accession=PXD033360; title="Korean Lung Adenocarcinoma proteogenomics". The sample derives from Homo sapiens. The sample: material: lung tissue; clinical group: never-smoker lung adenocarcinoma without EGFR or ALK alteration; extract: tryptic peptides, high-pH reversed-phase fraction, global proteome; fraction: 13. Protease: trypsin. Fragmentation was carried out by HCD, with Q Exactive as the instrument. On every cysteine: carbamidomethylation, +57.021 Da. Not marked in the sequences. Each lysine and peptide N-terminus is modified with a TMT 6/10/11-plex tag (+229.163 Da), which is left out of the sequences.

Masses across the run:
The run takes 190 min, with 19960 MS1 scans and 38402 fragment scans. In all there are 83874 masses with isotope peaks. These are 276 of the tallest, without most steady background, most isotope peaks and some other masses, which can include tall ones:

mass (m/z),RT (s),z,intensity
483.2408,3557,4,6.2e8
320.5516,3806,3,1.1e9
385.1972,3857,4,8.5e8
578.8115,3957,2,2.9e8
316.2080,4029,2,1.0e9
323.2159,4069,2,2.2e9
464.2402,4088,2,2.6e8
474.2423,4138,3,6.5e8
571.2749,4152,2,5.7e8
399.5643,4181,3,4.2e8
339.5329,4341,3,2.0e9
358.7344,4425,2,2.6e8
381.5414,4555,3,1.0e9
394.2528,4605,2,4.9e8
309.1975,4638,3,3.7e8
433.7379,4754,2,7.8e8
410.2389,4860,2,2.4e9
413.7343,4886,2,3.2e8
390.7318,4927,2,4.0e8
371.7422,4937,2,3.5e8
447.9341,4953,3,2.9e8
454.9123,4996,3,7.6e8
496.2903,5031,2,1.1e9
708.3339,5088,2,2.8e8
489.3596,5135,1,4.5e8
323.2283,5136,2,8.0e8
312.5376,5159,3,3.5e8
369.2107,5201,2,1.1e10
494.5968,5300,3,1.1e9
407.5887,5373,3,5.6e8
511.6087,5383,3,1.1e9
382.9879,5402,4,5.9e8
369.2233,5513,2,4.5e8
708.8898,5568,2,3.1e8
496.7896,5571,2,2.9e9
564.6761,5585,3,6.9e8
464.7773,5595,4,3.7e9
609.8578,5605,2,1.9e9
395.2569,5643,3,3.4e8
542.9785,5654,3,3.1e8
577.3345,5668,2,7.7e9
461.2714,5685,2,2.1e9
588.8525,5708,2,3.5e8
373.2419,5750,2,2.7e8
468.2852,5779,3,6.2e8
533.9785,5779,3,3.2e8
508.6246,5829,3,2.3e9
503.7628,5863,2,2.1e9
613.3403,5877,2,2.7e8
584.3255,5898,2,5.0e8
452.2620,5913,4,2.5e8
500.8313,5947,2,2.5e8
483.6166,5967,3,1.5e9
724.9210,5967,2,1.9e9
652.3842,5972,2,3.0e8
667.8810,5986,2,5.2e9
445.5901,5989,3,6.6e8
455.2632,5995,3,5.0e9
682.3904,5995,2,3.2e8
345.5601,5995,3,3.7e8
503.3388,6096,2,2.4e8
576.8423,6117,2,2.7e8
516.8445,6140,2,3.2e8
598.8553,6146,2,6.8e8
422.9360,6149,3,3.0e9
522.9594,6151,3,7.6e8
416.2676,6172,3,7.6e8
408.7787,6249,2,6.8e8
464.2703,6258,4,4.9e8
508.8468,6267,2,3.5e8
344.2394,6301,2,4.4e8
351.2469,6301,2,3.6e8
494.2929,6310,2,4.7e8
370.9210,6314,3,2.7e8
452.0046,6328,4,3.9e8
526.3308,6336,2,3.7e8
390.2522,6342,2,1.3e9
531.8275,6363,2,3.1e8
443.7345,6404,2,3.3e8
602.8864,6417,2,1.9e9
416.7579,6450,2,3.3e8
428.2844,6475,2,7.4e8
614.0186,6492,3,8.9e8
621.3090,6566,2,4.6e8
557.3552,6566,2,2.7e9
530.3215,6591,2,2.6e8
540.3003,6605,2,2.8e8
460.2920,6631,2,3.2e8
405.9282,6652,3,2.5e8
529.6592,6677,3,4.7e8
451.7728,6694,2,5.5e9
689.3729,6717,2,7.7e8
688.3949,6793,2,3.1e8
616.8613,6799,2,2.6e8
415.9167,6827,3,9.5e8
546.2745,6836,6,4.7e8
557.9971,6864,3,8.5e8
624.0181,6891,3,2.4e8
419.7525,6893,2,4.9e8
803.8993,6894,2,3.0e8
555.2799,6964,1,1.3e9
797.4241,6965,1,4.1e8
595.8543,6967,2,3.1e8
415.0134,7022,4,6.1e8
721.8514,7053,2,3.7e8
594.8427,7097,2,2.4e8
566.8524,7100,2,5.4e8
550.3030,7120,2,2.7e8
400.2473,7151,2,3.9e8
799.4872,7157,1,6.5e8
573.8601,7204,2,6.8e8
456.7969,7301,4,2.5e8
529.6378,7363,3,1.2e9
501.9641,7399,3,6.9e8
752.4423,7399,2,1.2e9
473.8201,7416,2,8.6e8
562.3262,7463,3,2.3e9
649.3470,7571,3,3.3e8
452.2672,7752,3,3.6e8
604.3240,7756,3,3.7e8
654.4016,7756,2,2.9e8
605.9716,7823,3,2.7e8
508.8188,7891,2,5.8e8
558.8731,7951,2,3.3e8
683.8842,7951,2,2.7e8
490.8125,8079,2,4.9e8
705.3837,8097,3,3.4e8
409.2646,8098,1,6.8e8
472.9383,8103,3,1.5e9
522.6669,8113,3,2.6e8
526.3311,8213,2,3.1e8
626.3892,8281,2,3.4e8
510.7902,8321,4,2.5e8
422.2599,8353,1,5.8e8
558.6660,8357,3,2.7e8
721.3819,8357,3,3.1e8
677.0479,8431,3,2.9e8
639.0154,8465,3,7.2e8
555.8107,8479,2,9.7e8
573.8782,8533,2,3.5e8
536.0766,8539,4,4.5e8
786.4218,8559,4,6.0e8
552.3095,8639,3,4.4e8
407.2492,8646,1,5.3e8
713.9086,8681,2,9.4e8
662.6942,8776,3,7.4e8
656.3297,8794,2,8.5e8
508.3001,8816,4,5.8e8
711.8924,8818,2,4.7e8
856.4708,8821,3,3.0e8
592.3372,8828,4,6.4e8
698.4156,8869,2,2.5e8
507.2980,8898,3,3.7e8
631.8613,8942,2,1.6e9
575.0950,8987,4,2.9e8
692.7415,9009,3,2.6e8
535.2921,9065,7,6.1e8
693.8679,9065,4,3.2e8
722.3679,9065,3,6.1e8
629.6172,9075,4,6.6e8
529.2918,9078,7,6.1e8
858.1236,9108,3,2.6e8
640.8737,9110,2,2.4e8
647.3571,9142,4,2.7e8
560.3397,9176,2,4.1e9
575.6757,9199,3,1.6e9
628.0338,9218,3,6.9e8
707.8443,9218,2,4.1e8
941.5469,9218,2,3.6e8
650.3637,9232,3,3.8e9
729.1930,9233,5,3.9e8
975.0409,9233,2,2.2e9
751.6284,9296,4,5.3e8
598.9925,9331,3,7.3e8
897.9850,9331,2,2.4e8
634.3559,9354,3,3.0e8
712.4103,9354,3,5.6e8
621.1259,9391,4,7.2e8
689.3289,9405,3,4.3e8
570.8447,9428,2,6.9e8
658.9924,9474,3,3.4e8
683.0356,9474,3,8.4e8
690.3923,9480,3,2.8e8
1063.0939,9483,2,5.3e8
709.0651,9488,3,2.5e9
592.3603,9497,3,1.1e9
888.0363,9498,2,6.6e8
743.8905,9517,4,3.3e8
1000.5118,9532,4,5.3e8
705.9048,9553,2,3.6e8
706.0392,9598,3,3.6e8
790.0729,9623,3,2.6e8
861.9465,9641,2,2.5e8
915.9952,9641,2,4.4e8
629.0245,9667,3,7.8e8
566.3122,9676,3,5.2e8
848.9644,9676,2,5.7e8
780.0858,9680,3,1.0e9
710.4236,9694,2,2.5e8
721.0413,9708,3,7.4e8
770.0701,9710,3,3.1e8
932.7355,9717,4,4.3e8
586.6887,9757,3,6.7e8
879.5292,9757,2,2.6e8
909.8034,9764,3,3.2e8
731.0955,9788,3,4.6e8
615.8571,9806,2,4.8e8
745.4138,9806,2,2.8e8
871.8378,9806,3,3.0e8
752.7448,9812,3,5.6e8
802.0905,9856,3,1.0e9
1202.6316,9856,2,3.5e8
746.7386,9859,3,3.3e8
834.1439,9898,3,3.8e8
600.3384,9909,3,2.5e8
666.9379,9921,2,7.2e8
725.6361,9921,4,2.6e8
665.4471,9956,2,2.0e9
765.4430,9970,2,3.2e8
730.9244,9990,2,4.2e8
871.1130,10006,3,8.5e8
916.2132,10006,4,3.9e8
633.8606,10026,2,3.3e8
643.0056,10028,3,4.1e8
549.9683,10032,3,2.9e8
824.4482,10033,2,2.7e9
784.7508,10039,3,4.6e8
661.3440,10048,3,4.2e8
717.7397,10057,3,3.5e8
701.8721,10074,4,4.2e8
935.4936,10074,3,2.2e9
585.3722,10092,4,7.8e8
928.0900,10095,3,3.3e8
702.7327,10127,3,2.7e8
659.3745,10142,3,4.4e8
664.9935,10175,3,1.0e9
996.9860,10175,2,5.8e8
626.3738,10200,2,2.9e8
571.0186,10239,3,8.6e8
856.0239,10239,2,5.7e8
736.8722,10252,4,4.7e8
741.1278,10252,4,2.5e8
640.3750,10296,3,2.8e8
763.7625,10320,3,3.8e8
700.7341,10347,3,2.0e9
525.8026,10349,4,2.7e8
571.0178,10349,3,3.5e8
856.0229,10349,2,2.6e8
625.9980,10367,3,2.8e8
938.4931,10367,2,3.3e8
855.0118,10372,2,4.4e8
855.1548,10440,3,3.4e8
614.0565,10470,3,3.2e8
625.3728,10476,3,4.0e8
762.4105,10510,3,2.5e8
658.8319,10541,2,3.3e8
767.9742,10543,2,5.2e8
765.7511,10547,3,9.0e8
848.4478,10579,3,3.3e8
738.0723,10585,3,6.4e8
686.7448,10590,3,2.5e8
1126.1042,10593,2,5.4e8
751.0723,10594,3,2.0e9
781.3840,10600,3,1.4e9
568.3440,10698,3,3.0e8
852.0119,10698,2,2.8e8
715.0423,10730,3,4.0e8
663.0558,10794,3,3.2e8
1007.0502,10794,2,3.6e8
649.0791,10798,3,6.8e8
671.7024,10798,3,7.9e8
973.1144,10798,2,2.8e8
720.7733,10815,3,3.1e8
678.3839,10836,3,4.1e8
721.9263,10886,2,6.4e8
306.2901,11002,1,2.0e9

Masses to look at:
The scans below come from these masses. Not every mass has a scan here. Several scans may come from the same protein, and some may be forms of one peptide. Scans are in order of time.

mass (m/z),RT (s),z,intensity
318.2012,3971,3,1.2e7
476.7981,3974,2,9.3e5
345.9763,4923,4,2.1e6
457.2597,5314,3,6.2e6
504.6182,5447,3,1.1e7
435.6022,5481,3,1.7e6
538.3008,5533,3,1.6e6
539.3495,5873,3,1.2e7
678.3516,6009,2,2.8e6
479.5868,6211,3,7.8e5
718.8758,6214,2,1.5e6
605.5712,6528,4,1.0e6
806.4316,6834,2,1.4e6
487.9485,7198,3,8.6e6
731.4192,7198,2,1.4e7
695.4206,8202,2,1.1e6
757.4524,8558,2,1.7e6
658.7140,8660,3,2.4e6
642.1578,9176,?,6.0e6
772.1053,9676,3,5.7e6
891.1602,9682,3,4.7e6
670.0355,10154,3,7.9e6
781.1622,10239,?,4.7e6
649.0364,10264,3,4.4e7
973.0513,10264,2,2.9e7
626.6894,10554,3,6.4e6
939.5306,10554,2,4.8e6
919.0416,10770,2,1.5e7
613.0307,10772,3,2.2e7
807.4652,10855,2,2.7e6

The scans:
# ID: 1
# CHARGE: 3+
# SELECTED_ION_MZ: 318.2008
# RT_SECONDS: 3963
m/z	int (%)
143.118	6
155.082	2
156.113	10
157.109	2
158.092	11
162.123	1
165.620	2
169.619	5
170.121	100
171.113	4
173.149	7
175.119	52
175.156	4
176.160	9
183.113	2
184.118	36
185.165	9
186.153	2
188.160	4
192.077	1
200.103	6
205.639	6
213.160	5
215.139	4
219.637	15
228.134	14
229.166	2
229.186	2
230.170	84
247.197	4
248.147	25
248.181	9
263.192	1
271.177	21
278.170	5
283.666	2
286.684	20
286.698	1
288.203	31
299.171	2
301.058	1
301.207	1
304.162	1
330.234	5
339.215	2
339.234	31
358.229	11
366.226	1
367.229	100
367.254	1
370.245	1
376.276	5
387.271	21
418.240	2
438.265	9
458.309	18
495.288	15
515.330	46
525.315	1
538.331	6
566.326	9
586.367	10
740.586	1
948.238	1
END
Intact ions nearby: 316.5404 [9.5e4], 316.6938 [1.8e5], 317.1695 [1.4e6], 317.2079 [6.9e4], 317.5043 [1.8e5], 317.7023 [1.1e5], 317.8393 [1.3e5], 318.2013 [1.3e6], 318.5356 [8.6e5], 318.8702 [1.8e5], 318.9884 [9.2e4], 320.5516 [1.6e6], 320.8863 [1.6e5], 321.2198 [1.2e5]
Fragment ions: y1 +R = 175.119, y2 +I = 288.203, y3 +V = 387.271, y4 +A = 458.309, y5 +G = 515.330, y6 +A = 586.367, b1 +H = 367.229, b1(2+) = 184.118, b2 +A = 438.265, b2(2+) = 219.637, b3 +G = 495.288, b3(2+) = 248.147, b4 +A = 566.326, b4(2+) = 283.666, y1-H2O = 157.109, y1-NH3 = 158.092, y2-NH3 = 271.177, y3-NH3 = 370.245, a1 = 339.234, a4 = 538.331, internal AV-CO = 143.118, internal AV = 171.113, internal VI-CO = 185.165, internal AGA = 200.103, internal VI = 213.160, internal GAV = 228.134, internal AGAV = 299.171, whole tag = 230.170
Best candidate: HAGAVIR
Match confidence: 99%
Protein: Neurobeachin-like protein 2 (NBEAL2, Q6ZNJ1)

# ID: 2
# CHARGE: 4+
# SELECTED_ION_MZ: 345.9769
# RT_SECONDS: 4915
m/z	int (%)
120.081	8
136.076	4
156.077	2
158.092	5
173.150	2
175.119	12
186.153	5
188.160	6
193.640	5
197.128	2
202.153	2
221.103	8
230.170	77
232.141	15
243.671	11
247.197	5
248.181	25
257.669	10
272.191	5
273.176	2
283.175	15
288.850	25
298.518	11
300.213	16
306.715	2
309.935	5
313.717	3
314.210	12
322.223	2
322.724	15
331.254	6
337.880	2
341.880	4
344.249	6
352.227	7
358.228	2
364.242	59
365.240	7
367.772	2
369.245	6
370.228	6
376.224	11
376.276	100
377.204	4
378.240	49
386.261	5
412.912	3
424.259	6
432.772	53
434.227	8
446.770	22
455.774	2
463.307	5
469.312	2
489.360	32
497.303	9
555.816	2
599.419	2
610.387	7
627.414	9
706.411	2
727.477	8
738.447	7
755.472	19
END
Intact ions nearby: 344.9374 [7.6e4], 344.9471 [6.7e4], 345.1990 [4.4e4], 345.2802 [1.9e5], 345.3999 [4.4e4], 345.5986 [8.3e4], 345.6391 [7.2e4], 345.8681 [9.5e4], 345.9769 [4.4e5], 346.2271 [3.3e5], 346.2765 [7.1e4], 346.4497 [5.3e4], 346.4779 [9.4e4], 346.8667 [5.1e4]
Fragment ions: y1 +K = 376.276, y2 +L = 489.360, y3(2+) +H = 313.717, b1(2+) +R = 193.640, b2(2+) +Q = 257.669, b3 +L = 627.414, b3(2+) = 314.210, b4 +Q = 755.472, b4(2+) = 378.240, b5(2+) +H = 446.770, b2-NH3 = 497.303, b3-NH3 = 610.387, b4-NH3 = 738.447, a3 = 599.419, a4 = 727.477, whole tag = 230.170
Best candidate: RQLQHLK
Match confidence: 99%
Protein: Paralemmin-1 (PALM, O75781)

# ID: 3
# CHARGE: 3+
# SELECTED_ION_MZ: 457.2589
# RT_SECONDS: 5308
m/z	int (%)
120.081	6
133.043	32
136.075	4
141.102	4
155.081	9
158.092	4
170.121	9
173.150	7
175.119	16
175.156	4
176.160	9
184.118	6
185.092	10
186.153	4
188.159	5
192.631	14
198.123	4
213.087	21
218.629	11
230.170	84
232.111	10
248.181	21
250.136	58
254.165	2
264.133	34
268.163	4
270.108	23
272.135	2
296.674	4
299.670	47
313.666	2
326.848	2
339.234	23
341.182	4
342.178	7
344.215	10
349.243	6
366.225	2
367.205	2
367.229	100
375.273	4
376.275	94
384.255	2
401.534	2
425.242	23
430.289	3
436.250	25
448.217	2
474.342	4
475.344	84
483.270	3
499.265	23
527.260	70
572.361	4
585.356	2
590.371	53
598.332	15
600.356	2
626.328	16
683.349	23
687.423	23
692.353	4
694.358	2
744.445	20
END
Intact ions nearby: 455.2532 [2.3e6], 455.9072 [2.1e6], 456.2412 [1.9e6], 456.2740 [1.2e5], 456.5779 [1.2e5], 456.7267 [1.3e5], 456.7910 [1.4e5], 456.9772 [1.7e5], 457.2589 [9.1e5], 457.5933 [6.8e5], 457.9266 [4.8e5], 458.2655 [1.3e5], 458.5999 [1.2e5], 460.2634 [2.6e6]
Fragment ions: y1 +K = 376.275, y2 +V = 475.344, y3 +D = 590.371, y4 +P = 687.423, y4(2+) = 344.215, y5 +G = 744.445, b1 +H = 367.229, b1(2+) = 184.118, b2 +C = 527.260, b2(2+) = 264.133, b3 +V = 626.328, b3(2+) = 313.666, b4 +G = 683.349, b4(2+) = 342.178, b6(2+) +PD = 448.217, y3-H2O = 572.361, a1 = 339.234, a2 = 499.265, a3 = 598.332, internal GP = 155.081, internal PD-CO = 185.092, internal PD = 213.087, internal GPD = 270.108, Imm-C(cam) = 133.043, whole tag = 230.170
Best candidate: HCVGPDVK
Match confidence: 99%
Protein: Tryptase beta-2 (TPSB2, P20231) (or a close relative)

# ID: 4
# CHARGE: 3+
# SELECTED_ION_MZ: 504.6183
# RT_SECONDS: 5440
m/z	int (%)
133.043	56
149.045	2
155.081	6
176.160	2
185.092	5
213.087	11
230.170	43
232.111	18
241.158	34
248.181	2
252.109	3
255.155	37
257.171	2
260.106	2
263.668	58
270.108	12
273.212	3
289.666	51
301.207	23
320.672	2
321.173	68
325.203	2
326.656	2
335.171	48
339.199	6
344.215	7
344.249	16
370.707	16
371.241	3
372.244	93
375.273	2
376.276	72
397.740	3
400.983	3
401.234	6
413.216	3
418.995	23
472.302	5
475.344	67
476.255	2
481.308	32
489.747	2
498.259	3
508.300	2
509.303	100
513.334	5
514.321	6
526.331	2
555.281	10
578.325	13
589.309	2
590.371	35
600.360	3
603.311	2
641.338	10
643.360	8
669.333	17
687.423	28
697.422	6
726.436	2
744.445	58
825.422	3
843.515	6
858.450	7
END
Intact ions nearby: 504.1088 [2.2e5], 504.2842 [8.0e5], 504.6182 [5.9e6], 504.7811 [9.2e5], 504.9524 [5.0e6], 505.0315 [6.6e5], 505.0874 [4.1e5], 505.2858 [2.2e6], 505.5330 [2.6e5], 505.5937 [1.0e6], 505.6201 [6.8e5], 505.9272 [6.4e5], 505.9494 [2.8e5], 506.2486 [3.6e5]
Against scan 3, this peptide measures about 142.08 Da heavier. Recurring here: scan 3's y1, y2, y3, y4, y4(2+) and y5. Shifted by that mass, divided by the ion's charge: scan 3's b1 to 509.303 (b3 here), b1(2+) to 255.155 (b3(2+) here), b2 to 669.333 (b4 here), b2(2+) to 335.171 (b4(2+) here), b4 to 825.422 (b6 here).
Fragment ions: y1 +K = 376.276, y2 +V = 475.344, y3 +D = 590.371, y4 +P = 687.423, y4(2+) = 344.215, y5 +G = 744.445, y6 +V = 843.515, b1 +A = 301.207, b2 +A = 372.244, b3 +H = 509.303, b3(2+) = 255.155, b4 +C = 669.333, b4(2+) = 335.171, b6 +VG = 825.422, b6(2+) = 413.216, y5-H2O = 726.436, a1 = 273.212, a2 = 344.249, a3 = 481.308, a4 = 641.338, internal GP = 155.081, internal PD-CO = 185.092, internal PD = 213.087, internal CV-CO = 232.111, internal CV = 260.106, internal GPD = 270.108, Imm-C(cam) = 133.043, whole tag = 230.170
Best candidate: AAHCVGPDVK
Match confidence: 99%
Protein: Tryptase beta-2 (TPSB2, P20231) (or a close relative)

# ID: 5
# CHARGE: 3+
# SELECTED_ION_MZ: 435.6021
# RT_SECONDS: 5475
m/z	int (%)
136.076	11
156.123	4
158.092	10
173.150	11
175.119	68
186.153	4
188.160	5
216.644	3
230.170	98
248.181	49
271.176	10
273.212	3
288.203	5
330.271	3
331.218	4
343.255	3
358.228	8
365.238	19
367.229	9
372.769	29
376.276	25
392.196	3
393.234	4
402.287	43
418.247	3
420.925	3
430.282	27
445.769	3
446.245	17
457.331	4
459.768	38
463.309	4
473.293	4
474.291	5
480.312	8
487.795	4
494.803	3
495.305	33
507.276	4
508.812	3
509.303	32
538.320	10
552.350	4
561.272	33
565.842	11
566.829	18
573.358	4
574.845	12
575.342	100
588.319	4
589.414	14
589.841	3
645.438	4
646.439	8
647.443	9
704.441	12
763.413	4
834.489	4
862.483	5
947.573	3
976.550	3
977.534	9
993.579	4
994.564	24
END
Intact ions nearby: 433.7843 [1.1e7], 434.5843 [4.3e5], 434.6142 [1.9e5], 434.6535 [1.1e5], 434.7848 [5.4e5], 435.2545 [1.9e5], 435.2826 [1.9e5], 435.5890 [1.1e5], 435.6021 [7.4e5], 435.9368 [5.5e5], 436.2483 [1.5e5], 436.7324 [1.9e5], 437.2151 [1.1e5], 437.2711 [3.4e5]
Fragment ions: y1 +R = 175.119, y2 +I = 288.203, y4(2+) +KV = 372.769, y5(2+) +D = 430.282, y6(2+) +D = 487.795, b1 +T = 331.218, b2 +D = 446.245, b3 +D = 561.272, b4(2+) +K = 459.768, b5(2+) +V = 509.303, b6(2+) +I = 565.842, y1-NH3 = 158.092, y2-NH3 = 271.176, a2 = 418.247, internal DDK = 588.319, whole tag = 230.170
Best candidate: TDDKVIR
Match confidence: 99%
Protein: Constitutive coactivator of PPAR-gamma-like protein 1 (FAM120A, Q9NZB2)

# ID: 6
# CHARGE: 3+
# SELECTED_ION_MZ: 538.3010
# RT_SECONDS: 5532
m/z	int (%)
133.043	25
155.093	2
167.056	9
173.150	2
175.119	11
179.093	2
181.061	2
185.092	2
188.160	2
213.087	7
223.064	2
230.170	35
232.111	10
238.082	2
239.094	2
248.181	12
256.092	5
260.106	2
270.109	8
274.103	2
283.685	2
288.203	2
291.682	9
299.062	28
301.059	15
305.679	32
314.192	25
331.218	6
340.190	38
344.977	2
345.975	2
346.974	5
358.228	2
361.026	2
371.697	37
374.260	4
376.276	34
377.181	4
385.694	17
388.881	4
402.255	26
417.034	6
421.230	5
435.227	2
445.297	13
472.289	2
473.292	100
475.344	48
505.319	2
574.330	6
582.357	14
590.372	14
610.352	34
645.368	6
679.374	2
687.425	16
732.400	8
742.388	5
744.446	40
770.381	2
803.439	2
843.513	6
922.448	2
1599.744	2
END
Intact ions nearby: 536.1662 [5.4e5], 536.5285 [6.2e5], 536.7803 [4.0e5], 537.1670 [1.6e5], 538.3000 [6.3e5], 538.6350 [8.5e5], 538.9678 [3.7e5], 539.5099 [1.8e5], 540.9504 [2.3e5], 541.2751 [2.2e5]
Compared with scan 4, the neutral mass is about 101.05 Da heavier. Shared peaks include scan 4's y1, y2, y3, y4, y5 and y6. Shifted by that mass, divided by the ion's charge: that scan's b1 to 402.255 (b2 here), b2 to 473.292 (b3 here), b3 to 610.352 (b4 here), b3(2+) to 305.679 (b4(2+) here), b4 to 770.381 (b5 here).
Fragment ions: y1 +K = 376.276, y2 +V = 475.344, y3 +D = 590.372, y4 +P = 687.425, y5 +G = 744.446, y6 +V = 843.513, b1 +T = 331.218, b2 +A = 402.255, b3 +A = 473.292, b4 +H = 610.352, b4(2+) = 305.679, b5 +C = 770.381, b5(2+) = 385.694, b6(2+) +V = 435.227, a2 = 374.260, a3 = 445.297, a4 = 582.357, a5 = 742.388, internal PD-CO = 185.092, internal PD = 213.087, internal CV-CO = 232.111, internal CV = 260.106, internal GPD = 270.109, Imm-C(cam) = 133.043, whole tag = 230.170
Best candidate: TAAHCVGPDVK
Match confidence: 99%
Protein: Tryptase beta-2 (TPSB2, P20231) (or a close relative)

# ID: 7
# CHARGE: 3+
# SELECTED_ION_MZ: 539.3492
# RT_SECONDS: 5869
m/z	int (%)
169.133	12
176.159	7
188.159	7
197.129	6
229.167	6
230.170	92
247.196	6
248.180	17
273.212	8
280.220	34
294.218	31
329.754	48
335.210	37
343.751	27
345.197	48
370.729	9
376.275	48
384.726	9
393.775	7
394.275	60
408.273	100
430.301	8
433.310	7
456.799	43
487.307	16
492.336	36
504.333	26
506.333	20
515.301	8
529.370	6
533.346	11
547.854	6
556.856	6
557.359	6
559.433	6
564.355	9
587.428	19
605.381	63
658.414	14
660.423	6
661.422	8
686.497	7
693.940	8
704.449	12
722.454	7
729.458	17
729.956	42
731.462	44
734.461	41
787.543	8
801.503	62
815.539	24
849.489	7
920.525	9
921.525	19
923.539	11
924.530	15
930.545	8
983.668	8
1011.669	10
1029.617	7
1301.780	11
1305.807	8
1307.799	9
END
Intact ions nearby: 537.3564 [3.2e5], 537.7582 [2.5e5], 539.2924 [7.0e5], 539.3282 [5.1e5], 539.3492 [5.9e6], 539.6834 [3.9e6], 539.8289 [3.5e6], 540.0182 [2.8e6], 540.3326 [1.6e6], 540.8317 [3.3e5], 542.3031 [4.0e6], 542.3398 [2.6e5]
Fragment ions: y1 +K = 376.275, y2 +Q = 504.333, y3 +T = 605.381, y4 +V = 704.449, y5 +P = 801.503, y6 +E = 930.545, y7 +V = 1029.617, b1 +K = 587.428, b1(2+) = 294.218, b2 +V = 686.497, b2(2+) = 343.751, b3 +E = 815.539, b3(2+) = 408.273, b4(2+) +P = 456.799, b5 +V = 1011.669, b5(2+) = 506.333, b6(2+) +T = 556.856, y2-NH3 = 487.307, b6-H2O(2+) = 547.854, a1 = 559.433, a3 = 787.543, a5 = 983.668, precursor-H2O(3+) = 533.346, internal PV-CO = 169.133, internal PV = 197.129, whole tag = 230.170, b6(2+)+i = 557.359
Best candidate: KVEPVTQK
Match confidence: 99%
Protein: Band 4.1-like protein 2 (EPB41L2, O43491)

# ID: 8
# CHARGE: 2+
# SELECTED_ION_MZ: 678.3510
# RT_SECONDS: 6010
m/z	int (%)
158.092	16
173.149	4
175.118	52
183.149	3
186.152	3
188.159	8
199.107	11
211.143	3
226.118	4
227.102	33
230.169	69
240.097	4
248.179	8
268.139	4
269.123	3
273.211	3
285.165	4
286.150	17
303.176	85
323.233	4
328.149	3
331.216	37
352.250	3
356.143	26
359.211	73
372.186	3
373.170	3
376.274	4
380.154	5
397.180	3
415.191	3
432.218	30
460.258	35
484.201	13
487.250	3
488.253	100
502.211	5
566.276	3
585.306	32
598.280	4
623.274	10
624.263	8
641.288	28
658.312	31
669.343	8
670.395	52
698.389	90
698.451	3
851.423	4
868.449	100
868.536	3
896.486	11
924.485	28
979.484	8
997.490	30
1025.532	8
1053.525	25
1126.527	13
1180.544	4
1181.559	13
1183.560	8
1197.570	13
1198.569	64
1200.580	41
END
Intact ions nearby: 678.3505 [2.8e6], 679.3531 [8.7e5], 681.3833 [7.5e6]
Fragment ions: y1 +R = 175.118, y2 +Q = 303.176, y3 +E = 432.218, y5 +PE = 658.312, y7 +PL = 868.449, y8 +E = 997.490, b1 +E = 359.211, b2 +E = 488.253, b3 +P = 585.306, b4 +L = 698.389, b6 +PE = 924.485, b7 +E = 1053.525, y1-NH3 = 158.092, y2-H2O = 285.165, y2-NH3 = 286.150, y3-NH3 = 415.191, y5-NH3 = 641.288, y7-NH3 = 851.423, y8-H2O = 979.484, a1 = 331.216, a2 = 460.258, a4 = 670.395, a6 = 896.486, a7 = 1025.532, precursor-H2O(2+) = 669.343, internal PL-CO = 183.149, internal EP-CO = 199.107, internal PL = 211.143, internal EP = 227.102, internal PEE = 356.143, internal PEEQ = 484.201, internal PLPEE = 566.276, whole tag = 230.169
Best candidate: EEPLPEEQR
Match confidence: 99%
Protein: Band 4.1-like protein 2 (EPB41L2, O43491)

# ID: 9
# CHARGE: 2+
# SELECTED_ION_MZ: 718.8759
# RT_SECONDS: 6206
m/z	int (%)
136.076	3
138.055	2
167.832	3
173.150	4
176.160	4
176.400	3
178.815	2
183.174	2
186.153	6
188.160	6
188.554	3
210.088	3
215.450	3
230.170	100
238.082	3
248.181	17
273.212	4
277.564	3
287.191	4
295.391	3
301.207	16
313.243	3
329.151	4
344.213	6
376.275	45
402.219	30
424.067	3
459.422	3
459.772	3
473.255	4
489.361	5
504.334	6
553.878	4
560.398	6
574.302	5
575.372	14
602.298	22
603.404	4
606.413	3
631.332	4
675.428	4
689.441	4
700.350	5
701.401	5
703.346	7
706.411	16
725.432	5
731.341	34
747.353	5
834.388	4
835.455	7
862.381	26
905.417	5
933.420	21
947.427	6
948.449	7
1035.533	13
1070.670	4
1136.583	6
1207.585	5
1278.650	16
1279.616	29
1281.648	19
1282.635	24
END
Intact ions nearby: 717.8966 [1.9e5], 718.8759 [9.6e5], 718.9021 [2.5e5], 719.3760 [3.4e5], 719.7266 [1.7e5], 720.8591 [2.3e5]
Fragment ions: y1 +K = 376.275, y2 +Q = 504.334, y3 +A = 575.372, y4 +M = 706.411, y5 +E = 835.455, y7 +AE = 1035.533, b1 +G = 287.191, b2 +D = 402.219, b3 +A = 473.255, b4 +E = 602.298, b5 +E = 731.341, b6 +M = 862.381, b7 +A = 933.420, a4 = 574.302, a5 = 703.346, a6 = 834.388, a7 = 905.417, whole tag = 230.170
Best candidate: GDAEEMAQK
Match confidence: 99%
Protein: Band 4.1-like protein 2 (EPB41L2, O43491)

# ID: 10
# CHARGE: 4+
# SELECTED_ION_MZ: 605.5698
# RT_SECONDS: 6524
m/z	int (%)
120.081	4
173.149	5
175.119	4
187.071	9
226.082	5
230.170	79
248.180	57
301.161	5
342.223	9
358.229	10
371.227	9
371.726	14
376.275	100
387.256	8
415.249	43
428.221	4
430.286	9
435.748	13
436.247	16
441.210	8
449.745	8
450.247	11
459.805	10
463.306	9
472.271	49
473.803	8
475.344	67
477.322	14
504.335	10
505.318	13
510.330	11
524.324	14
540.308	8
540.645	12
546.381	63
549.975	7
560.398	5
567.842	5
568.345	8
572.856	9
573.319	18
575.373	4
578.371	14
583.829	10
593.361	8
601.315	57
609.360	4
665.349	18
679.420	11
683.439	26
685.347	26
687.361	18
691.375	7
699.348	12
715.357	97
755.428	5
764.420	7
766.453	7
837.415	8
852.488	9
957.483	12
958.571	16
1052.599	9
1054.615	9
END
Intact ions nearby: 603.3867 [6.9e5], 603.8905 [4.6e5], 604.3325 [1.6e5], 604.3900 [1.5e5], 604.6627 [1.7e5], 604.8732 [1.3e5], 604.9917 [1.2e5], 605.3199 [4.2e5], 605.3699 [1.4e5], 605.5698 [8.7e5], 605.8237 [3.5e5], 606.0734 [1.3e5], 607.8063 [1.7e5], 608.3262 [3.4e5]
Fragment ions: y1 +K = 376.275, y2 +V = 475.344, y3 +A = 546.381, y4 +H = 683.439, y4(2+) = 342.223, y6 +FQ = 958.571, y10(3+) = 450.247, b3 +GGA = 415.249, b4 +G = 472.271, b5 +E = 601.315, b6 +N = 715.357, b8 +LE = 957.483, a3 = 387.256, a5 = 573.319, a6 = 687.361, internal GE = 187.071, Imm-F = 120.081, whole tag = 230.170
Best candidate: GGAGENLENTM(ox)AAFQHAVK
Match confidence: 90%
Protein: Lysophospholipase D GDPD1 (GDPD1, Q8N9F7)

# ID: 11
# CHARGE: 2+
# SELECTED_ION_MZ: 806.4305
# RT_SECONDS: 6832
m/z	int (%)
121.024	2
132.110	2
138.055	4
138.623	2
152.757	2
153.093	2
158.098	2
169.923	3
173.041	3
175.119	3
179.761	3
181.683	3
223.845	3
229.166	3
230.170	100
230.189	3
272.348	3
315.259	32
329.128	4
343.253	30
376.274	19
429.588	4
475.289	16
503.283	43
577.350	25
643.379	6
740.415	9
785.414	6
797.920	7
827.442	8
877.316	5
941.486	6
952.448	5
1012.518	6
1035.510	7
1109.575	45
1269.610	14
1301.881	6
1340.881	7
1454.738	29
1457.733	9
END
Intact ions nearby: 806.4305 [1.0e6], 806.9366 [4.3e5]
Fragment ions: y1 +K = 376.274, y3 +SN = 577.350, y4 +Y = 740.415, y5 +S = 827.442, y6 +N = 941.486, y7 +A = 1012.518, y8 +P = 1109.575, y9 +C = 1269.610, b1 +L = 343.253, b2 +C = 503.283, b5 +PAN = 785.414, b7 +SY = 1035.510, a1 = 315.259, a2 = 475.289, precursor-NH3(2+) = 797.920, internal CPA = 329.128, whole tag = 230.170
Best candidate: LCPANSYSNK
Match confidence: 99%
Protein: Endosome/lysosome-associated apoptosis and autophagy regulator 1 (ELAPOR1, Q6UXG2)

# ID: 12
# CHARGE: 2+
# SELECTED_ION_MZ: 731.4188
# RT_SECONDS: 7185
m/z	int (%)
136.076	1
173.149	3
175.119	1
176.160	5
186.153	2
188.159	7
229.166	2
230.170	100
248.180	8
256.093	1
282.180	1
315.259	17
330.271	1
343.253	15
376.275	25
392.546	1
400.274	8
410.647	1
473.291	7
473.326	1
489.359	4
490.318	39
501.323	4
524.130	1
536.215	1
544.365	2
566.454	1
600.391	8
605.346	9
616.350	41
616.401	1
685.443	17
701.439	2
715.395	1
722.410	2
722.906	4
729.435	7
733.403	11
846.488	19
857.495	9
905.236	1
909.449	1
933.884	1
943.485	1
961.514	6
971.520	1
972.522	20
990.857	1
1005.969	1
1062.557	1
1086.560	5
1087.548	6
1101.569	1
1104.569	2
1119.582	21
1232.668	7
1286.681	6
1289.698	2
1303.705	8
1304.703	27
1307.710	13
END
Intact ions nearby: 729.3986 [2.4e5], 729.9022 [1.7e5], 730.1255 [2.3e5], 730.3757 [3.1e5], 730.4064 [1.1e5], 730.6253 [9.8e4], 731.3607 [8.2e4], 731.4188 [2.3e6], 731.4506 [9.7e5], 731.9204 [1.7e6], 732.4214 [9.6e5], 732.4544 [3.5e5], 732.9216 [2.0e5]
Fragment ions: y1 +K = 376.275, y2 +N = 490.318, y3 +D = 605.346, y4 +Q = 733.403, y5 +I = 846.488, y6 +D = 961.514, y7 +T = 1062.557, y8 +G = 1119.582, b1 +I = 343.253, b2 +G = 400.274, b3 +T = 501.323, b4 +D = 616.350, b5 +I = 729.435, b6 +Q = 857.495, b7 +D = 972.522, b8 +N = 1086.560, y2-NH3 = 473.291, y4-H2O = 715.395, y8-H2O = 1101.569, a1 = 315.259, a3 = 473.326, a5 = 701.439, precursor-H2O(2+) = 722.410, precursor-NH3(2+) = 722.906, whole tag = 230.170
Best candidate: IGTDIQDNK
Match confidence: 99%
Protein: Farnesyl pyrophosphate synthase (FDPS, P14324)

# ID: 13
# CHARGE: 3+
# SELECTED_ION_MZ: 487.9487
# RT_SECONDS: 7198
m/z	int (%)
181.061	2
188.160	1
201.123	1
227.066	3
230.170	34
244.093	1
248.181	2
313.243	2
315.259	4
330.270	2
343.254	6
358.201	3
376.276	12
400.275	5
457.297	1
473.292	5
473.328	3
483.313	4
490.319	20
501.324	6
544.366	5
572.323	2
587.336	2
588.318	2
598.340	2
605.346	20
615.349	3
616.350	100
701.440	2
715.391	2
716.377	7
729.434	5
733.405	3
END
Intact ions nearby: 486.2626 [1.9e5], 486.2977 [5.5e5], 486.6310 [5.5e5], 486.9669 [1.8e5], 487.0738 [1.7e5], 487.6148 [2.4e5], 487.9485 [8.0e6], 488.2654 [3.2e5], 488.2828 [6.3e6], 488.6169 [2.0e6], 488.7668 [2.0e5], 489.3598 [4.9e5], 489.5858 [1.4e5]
The same neutral mass as scan 12, in a different charge state and at about the same time. The peaks in common include scan 12's b2, b3, b4, b5, y1, y2, y3 and y4.
Fragment ions: y1 +K = 376.276, y2 +N = 490.319, y3 +D = 605.346, y4 +Q = 733.405, b1 +I = 343.254, b2 +G = 400.275, b3 +T = 501.324, b4 +D = 616.350, b5 +I = 729.434, y2-NH3 = 473.292, y3-H2O = 587.336, y3-NH3 = 588.318, y4-H2O = 715.391, y4-NH3 = 716.377, y4-H2O(2+) = 358.201, b3-H2O = 483.313, b4-H2O = 598.340, a1 = 315.259, a3 = 473.328, a5 = 701.440, internal QD = 244.093, whole tag = 230.170
Best candidate: IGTDIQDNK
Match confidence: 99%
Protein: Farnesyl pyrophosphate synthase (FDPS, P14324)

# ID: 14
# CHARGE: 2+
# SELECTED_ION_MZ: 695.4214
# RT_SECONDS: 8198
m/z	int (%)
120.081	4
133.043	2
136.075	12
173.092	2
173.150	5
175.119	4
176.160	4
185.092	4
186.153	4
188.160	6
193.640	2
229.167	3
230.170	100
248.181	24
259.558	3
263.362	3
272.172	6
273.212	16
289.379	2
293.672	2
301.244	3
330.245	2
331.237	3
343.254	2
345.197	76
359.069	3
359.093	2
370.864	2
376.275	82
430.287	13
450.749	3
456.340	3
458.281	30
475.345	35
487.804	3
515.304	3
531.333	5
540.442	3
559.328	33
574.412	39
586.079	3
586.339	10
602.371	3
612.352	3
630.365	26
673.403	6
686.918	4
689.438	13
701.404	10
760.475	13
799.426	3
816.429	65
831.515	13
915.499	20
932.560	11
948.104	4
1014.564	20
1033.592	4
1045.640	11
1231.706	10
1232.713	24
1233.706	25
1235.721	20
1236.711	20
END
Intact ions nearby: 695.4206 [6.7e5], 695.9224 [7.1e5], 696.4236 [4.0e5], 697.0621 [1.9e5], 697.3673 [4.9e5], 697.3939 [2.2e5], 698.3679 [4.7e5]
Fragment ions: y1 +K = 376.275, y2 +V = 475.345, y3 +V = 574.412, y4 +D = 689.438, y5 +A = 760.475, y6 +A = 831.515, y7 +T = 932.560, y8 +L = 1045.640, b1 +D = 345.197, b2 +L = 458.281, b3 +T = 559.328, b4 +A = 630.365, b5 +A = 701.404, b6 +D = 816.429, b7 +V = 915.499, b8 +V = 1014.564, b4-H2O = 612.352, a2 = 430.287, a3 = 531.333, a4 = 602.371, a5 = 673.403, internal TA = 173.092, whole tag = 230.170
Best candidate: DLTAADVVK
Match confidence: 99%
Protein: RalA-binding protein 1 (RALBP1, Q15311)

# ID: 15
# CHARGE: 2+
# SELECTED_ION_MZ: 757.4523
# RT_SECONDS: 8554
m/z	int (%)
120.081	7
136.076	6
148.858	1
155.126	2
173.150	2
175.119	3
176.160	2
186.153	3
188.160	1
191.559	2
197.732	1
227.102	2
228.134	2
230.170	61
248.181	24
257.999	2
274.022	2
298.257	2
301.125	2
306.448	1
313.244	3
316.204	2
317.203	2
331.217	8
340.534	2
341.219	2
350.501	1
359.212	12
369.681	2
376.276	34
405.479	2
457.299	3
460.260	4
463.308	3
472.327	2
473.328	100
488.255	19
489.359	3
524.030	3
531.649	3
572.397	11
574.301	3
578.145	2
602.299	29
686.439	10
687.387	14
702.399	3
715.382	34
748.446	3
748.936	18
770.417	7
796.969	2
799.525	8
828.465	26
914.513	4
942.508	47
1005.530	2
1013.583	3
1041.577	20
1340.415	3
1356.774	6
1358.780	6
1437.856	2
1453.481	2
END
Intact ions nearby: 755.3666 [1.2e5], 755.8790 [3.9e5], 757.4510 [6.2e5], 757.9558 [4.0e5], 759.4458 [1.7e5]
Fragment ions: y1 +K = 376.276, y2 +P = 473.328, y3 +V = 572.397, y4 +N = 686.439, y5 +L = 799.525, b1 +E = 359.212, b2 +E = 488.255, b3 +N = 602.299, b4 +L = 715.382, b5 +L = 828.465, b6 +N = 942.508, b7 +V = 1041.577, a1 = 331.217, a2 = 460.260, a3 = 574.301, a4 = 687.387, a6 = 914.513, a7 = 1013.583, precursor-H2O(2+) = 748.446, precursor-NH3(2+) = 748.936, internal NL = 228.134, internal NLL = 341.219, whole tag = 230.170
Best candidate: EENLLNVPK
Match confidence: 99%
Protein: CREB-regulated transcription coactivator 3 (CRTC3, Q6UUV7)

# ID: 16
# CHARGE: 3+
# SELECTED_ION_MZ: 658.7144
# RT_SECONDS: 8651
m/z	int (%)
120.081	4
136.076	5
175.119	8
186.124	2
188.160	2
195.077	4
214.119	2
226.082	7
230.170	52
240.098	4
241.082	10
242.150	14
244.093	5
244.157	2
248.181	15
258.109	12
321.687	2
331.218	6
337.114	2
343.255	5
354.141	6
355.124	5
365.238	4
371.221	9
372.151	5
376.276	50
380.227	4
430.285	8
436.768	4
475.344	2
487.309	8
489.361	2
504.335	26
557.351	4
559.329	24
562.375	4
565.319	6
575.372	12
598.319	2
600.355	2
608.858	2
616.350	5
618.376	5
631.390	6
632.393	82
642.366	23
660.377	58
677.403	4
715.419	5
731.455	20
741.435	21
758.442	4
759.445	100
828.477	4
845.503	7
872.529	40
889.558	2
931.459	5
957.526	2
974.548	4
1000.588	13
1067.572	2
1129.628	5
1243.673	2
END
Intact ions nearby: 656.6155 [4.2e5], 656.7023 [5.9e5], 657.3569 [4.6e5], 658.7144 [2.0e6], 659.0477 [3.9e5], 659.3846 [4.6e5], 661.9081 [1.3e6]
Fragment ions: y1 +K = 376.276, y2 +Q = 504.335, y3 +A = 575.372, y4 +G = 632.393, y5 +V = 731.455, y6 +N = 845.503, y7 +E = 974.548, b1 +T = 331.218, b2 +V = 430.285, b3 +E = 559.329, b4 +T = 660.377, b5 +V = 759.445, b6 +I = 872.529, b7 +Q = 1000.588, b8 +E = 1129.628, b9 +N = 1243.673, y2-NH3 = 487.309, y2-NH3(2+) = 244.157, y6-NH3 = 828.477, y7-NH3 = 957.526, b4-H2O = 642.366, b5-H2O = 741.435, internal NV-CO = 186.124, internal NV = 214.119, internal EN-H2O = 226.082, internal QE-H2O = 240.098, internal IQ = 242.150, internal EN = 244.093, internal QE = 258.109, internal QEN-H2O = 354.141, internal QEN = 372.151, whole tag = 230.170
Best candidate: TVETVIQENVGAQK
Match confidence: 99%
Protein: Band 4.1-like protein 2 (EPB41L2, O43491)

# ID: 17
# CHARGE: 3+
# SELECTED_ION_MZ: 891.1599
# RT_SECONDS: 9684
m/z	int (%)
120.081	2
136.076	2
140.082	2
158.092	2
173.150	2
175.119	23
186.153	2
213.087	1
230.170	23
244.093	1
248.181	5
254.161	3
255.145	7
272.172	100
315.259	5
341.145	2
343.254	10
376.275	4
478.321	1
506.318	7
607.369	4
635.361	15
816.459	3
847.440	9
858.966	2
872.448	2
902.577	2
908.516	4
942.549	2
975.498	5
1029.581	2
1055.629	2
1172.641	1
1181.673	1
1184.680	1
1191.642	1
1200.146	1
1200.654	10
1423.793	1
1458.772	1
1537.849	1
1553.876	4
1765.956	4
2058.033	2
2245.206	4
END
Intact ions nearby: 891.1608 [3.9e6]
Fragment ions: y1 +R = 175.119, y2 +P = 272.172, b1 +L = 343.254, b2 +Y = 506.318, b3 +E = 635.361, b5 +PD = 847.440, b6 +Q = 975.498, b10 = 1458.772, b11(2+) +K = 908.516, b13(2+) +IE = 1029.581, b16(2+) +NLD = 1200.654, y1-NH3 = 158.092, y2-H2O = 254.161, y2-NH3 = 255.145, b16-H2O(2+) = 1191.642, a1 = 315.259, a2 = 478.321, internal PD = 213.087, internal DQ = 244.093, internal PDQ = 341.145, Imm-Y = 136.076, whole tag = 230.170
Best candidate: LYEPDQLQELKIENLDPR
Match confidence: 99%
Protein: Constitutive coactivator of PPAR-gamma-like protein 1 (FAM120A, Q9NZB2)

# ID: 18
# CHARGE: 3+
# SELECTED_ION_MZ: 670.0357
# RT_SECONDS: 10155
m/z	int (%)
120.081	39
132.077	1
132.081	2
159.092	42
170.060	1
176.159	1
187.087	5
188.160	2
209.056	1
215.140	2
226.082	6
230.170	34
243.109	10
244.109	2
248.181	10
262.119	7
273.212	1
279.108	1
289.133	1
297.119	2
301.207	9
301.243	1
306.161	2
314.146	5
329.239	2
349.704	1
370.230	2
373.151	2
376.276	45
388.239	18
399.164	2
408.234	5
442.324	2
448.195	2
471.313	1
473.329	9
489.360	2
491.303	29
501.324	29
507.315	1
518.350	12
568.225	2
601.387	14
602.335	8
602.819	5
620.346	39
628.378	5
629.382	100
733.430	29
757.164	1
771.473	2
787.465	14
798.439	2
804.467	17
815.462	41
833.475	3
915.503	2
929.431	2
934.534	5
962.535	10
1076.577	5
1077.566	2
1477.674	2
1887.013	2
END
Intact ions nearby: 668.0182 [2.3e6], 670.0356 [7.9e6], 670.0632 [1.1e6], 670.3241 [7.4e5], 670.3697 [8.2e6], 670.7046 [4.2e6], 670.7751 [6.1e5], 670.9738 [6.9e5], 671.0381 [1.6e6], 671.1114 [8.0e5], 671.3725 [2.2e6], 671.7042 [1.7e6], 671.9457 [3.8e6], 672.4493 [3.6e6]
Fragment ions: y1 +K = 376.276, y2 +D = 491.303, y3 +E = 620.346, y4 +L = 733.430, y5 +A = 804.467, b1 +A = 301.207, b2 +S = 388.239, b3 +L = 501.324, b4 +Q = 629.382, b5 +W = 815.462, b6 +F = 962.535, b7 +N = 1076.577, y3-H2O = 602.335, y6-NH3 = 915.503, b2-H2O = 370.230, b5-NH3 = 798.439, a1 = 273.212, a3 = 473.329, a4 = 601.387, a5 = 787.465, a6 = 934.534, internal NQ = 243.109, internal FN = 262.119, internal NQA = 314.146, internal WFN = 448.195, Imm-F = 120.081, Imm-W = 159.092, whole tag = 230.170
Best candidate: ASLQWFNQALEDK
Match confidence: 99%
Protein: Nuclear envelope pore membrane protein POM 121 (POM121, Q96HA1) (or a close relative)

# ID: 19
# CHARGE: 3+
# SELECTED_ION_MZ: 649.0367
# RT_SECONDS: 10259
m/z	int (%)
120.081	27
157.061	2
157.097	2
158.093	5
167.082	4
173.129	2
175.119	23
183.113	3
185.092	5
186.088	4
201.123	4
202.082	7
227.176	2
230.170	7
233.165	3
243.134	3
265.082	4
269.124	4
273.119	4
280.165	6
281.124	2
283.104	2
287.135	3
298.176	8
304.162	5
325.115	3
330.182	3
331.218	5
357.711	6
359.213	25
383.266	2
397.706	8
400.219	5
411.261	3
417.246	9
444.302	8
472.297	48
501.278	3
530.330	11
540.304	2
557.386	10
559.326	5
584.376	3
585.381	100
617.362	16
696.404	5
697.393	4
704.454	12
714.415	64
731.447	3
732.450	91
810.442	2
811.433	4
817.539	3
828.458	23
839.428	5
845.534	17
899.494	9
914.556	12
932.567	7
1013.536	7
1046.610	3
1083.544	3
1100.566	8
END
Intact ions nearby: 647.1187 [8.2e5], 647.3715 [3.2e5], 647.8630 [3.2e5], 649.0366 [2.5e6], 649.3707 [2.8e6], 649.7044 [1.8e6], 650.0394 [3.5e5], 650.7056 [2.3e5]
Fragment ions: y1 +R = 175.119, y2 +E = 304.162, y3 +L = 417.246, y4 +L = 530.330, y5 +S = 617.362, y6 +P = 714.415, y6(2+) = 357.711, y7 +N = 828.458, y8 +A = 899.494, y9 +N = 1013.536, y10 +S = 1100.566, b1 +E = 359.213, b2 +L = 472.297, b3 +L = 585.381, b4 +F = 732.450, b5 +L = 845.534, b6 +S = 932.567, b7 +N = 1046.610, y1-NH3 = 158.093, y2-NH3 = 287.135, y3-NH3 = 400.219, y6-H2O = 696.404, y6-NH3 = 697.393, y7-H2O = 810.442, y7-NH3 = 811.433, y10-NH3 = 1083.544, b6-H2O = 914.556, a1 = 331.218, a2 = 444.302, a3 = 557.386, a4 = 704.454, a5 = 817.539, internal PS-CO = 157.097, internal PS-H2O = 167.082, internal LS-CO = 173.129, internal LS-H2O = 183.113, internal PS = 185.092, internal NA = 186.088, internal LS = 201.123, internal SN = 202.082, internal LL = 227.176, internal LE = 243.134, internal SNA = 273.119, internal PSL-H2O = 280.165, internal PSL = 298.176, internal PSLL = 411.261, internal PSLLE = 540.304, Imm-F = 120.081, whole tag = 230.170
Best candidate: ELLFLSNANPSLLER
Match confidence: 99%
Protein: Small ribosomal subunit protein mS29 (DAP3, P51398)

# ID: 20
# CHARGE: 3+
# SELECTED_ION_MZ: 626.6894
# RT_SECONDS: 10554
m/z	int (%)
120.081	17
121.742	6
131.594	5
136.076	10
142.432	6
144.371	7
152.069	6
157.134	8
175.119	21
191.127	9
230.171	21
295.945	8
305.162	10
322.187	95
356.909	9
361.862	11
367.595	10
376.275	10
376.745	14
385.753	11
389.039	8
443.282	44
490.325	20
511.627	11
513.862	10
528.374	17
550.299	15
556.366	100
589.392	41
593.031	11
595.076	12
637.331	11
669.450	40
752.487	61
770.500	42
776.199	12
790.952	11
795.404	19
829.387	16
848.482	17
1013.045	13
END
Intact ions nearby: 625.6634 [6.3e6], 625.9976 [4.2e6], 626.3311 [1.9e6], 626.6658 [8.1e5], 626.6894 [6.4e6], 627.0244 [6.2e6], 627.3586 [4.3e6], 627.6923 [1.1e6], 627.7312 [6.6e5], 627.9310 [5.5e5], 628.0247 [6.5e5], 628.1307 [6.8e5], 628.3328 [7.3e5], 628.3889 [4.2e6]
Fragment ions: y1 +R = 175.119, y2 +F = 322.187, y4 +LD = 550.299, y5 +S = 637.331, y7 +TG = 795.404, b2 +VN = 443.282, b3 +I = 556.366, b4 +I = 669.450, b5 +T = 770.500, y2-NH3 = 305.162, b5-H2O = 752.487, a3 = 528.374, Imm-F = 120.081, whole tag = 230.171
Best candidate: VNIITLAETGSLDFR
Match confidence: 99%
Protein: Palmitoyltransferase ZDHHC13 (ZDHHC13, Q8IUH4)

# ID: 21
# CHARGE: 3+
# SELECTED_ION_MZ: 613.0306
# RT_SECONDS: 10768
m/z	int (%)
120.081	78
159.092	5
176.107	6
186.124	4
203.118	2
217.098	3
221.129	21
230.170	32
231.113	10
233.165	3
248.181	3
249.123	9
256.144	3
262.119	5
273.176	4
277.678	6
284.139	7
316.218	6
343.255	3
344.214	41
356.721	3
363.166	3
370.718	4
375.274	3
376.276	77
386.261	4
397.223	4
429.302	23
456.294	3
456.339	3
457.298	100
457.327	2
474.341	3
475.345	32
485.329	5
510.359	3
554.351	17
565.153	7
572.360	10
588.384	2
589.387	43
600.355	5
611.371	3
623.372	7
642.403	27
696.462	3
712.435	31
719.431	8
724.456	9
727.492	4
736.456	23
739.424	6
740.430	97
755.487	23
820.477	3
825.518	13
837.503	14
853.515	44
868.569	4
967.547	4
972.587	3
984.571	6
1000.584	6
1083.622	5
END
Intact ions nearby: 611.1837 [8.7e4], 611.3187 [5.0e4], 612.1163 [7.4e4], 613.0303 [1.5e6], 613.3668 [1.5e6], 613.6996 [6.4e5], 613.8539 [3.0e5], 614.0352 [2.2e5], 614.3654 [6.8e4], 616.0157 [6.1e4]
Fragment ions: y1 +K = 376.276, y2 +V = 475.345, y3 +N = 589.387, y4 +F = 736.456, y5 +T = 837.503, y6 +F = 984.571, b1 +N = 344.214, b2 +L = 457.298, b3 +P = 554.351, b4 +W = 740.430, b5 +L = 853.515, b6 +F = 1000.584, y3-NH3 = 572.360, y4-NH3 = 719.431, y5-NH3 = 820.477, y6-NH3 = 967.547, b7-H2O = 1083.622, a1 = 316.218, a2 = 429.302, a4 = 712.435, a5 = 825.518, a6 = 972.587, internal FT-CO = 221.129, internal FT-H2O = 231.113, internal FT = 249.123, internal PW-CO = 256.144, internal FN = 262.119, internal PW = 284.139, internal TFN = 363.166, internal LPW = 397.223, Imm-F = 120.081, Imm-W = 159.092, whole tag = 230.170
Best candidate: NLPWLFTFNVK
Match confidence: 99%
Protein: Band 4.1-like protein 2 (EPB41L2, O43491)

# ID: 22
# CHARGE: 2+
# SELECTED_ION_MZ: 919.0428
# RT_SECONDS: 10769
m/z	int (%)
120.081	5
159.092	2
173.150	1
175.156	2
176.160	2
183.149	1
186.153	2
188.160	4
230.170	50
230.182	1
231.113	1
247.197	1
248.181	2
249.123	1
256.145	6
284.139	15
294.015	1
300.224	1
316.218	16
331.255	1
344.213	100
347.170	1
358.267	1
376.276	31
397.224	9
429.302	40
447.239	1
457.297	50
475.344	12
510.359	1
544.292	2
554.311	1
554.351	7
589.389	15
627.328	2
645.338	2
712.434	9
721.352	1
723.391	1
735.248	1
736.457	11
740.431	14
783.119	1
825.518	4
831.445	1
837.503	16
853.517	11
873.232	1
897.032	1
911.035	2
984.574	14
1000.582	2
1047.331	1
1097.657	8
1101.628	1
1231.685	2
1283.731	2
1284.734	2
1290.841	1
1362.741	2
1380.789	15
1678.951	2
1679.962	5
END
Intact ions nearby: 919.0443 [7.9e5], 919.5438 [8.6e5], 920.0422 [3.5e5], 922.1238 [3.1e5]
Same neutral mass as scan 21, at another charge and at about the same time. Shared peaks include that scan's b5, b6, y1, y2, y3, y4, y5 and y6.
Fragment ions: y1 +K = 376.276, y2 +V = 475.344, y3 +N = 589.389, y4 +F = 736.457, y5 +T = 837.503, y6 +F = 984.574, y7 +L = 1097.657, y8 +W = 1283.731, y9 +P = 1380.789, b1 +N = 344.213, b2 +L = 457.297, b3 +P = 554.351, b4 +W = 740.431, b5 +L = 853.517, b6 +F = 1000.582, b7 +T = 1101.628, b9 +FN = 1362.741, y1-H2O = 358.267, a1 = 316.218, a2 = 429.302, a4 = 712.434, a5 = 825.518, internal FT-H2O = 231.113, internal FT = 249.123, internal PW-CO = 256.145, internal PW = 284.139, internal LPW = 397.224, internal WLF = 447.239, internal PWLF = 544.292, internal PWLFT = 645.338, Imm-F = 120.081, Imm-W = 159.092, whole tag = 230.170, y8+i = 1284.734
Best candidate: NLPWLFTFNVK
Match confidence: 99%
Protein: Band 4.1-like protein 2 (EPB41L2, O43491)

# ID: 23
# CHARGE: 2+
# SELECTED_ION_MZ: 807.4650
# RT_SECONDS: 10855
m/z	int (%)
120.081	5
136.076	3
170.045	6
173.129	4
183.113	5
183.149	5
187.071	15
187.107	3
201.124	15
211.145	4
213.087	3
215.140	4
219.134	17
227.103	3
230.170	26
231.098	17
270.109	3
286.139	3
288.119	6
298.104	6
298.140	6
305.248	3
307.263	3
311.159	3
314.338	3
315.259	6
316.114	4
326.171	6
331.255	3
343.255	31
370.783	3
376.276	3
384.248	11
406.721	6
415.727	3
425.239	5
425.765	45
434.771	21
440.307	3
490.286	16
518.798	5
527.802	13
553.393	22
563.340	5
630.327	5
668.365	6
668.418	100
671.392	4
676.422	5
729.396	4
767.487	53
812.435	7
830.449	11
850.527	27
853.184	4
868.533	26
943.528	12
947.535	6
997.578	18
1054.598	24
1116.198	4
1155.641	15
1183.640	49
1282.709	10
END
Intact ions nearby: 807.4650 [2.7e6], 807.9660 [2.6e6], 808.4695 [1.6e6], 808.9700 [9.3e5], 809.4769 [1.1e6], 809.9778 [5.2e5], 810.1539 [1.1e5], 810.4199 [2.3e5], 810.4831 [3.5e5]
Fragment ions: y2 +SL = 219.134, b1 +L = 343.255, b2 +P = 440.307, b3 +I = 553.393, b4 +D = 668.418, b5 +V = 767.487, b6 +T = 868.533, b7 +E = 997.578, b8 +G = 1054.598, b9 +E = 1183.640, b10 +V = 1282.709, y2-H2O = 201.124, b6-H2O = 850.527, a1 = 315.259, a9 = 1155.641, internal PI-CO = 183.149, internal EG = 187.071, internal PI = 211.145, internal TE-H2O = 213.087, internal TE = 231.098, internal TEG-H2O = 270.109, internal GEV = 286.139, internal TEG = 288.119, internal EGE-H2O = 298.104, internal EGE = 316.114, internal PID = 326.171, internal PIDV = 425.239, whole tag = 230.170
Best candidate: LPIDVTEGEVISL
Match confidence: 99%
Protein: Polypyrimidine tract-binding protein 1 (PTBP1, P26599)

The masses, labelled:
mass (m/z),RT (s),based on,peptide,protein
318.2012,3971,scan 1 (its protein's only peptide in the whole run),HAGAVIR,NBEAL2 (rests on one peptide)
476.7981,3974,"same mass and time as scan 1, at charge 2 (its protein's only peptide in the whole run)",HAGAVIR,NBEAL2 (rests on one peptide)
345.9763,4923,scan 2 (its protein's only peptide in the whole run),RQLQHLK,PALM (rests on one peptide)
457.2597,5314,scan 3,HCVGPDVK,TPSB2 (or a close relative)
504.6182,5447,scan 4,AAHCVGPDVK,TPSB2 (or a close relative)
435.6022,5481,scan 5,TDDKVIR,FAM120A
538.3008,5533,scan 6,TAAHCVGPDVK,TPSB2 (or a close relative)
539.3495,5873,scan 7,KVEPVTQK,EPB41L2
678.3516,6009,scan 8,EEPLPEEQR,EPB41L2
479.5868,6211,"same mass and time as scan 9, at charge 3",GDAEEMAQK,EPB41L2
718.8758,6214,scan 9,GDAEEMAQK,EPB41L2
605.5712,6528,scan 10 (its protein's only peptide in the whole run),GGAGENLENTM(ox)AAFQHAVK,GDPD1 (rests on one peptide)
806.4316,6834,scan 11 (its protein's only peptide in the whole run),LCPANSYSNK,ELAPOR1 (rests on one peptide)
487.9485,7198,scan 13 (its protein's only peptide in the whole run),IGTDIQDNK,FDPS (rests on one peptide)
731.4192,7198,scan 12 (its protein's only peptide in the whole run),IGTDIQDNK,FDPS (rests on one peptide)
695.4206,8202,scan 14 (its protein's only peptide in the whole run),DLTAADVVK,RALBP1 (rests on one peptide)
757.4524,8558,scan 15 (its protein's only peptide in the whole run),EENLLNVPK,CRTC3 (rests on one peptide)
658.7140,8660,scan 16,TVETVIQENVGAQK,EPB41L2
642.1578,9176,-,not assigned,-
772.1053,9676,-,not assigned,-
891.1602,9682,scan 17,LYEPDQLQELKIENLDPR,FAM120A
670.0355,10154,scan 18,ASLQWFNQALEDK,POM121 (or a close relative)
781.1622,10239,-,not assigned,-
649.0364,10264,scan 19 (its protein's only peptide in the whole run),ELLFLSNANPSLLER,DAP3 (rests on one peptide)
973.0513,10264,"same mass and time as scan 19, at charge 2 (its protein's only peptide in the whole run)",ELLFLSNANPSLLER,DAP3 (rests on one peptide)
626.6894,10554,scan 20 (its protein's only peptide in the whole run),VNIITLAETGSLDFR,ZDHHC13 (rests on one peptide)
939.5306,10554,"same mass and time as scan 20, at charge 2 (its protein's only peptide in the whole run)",VNIITLAETGSLDFR,ZDHHC13 (rests on one peptide)
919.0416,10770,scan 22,NLPWLFTFNVK,EPB41L2
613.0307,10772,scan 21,NLPWLFTFNVK,EPB41L2
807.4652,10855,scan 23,LPIDVTEGEVISL,PTBP1

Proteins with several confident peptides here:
- Scans 3, 4 and 6: 3 peptides of Tryptase beta-2 (TPSB2, P20231). These scans cover residues 71-81 of its 275 residues. Each could also come from a close relative.
- Scans 5 and 17: 2 peptides of Constitutive coactivator of PPAR-gamma-like protein 1 (FAM120A, Q9NZB2). These scans cover residues 314-320 and 748-765 of its 1118 residues.
- Scans 7, 8, 9, 16, 21 and 22: 5 peptides of Band 4.1-like protein 2 (EPB41L2, O43491). These scans cover residues 115-123, 127-135, 285-295, 725-732 and 809-822 of its 1005 residues.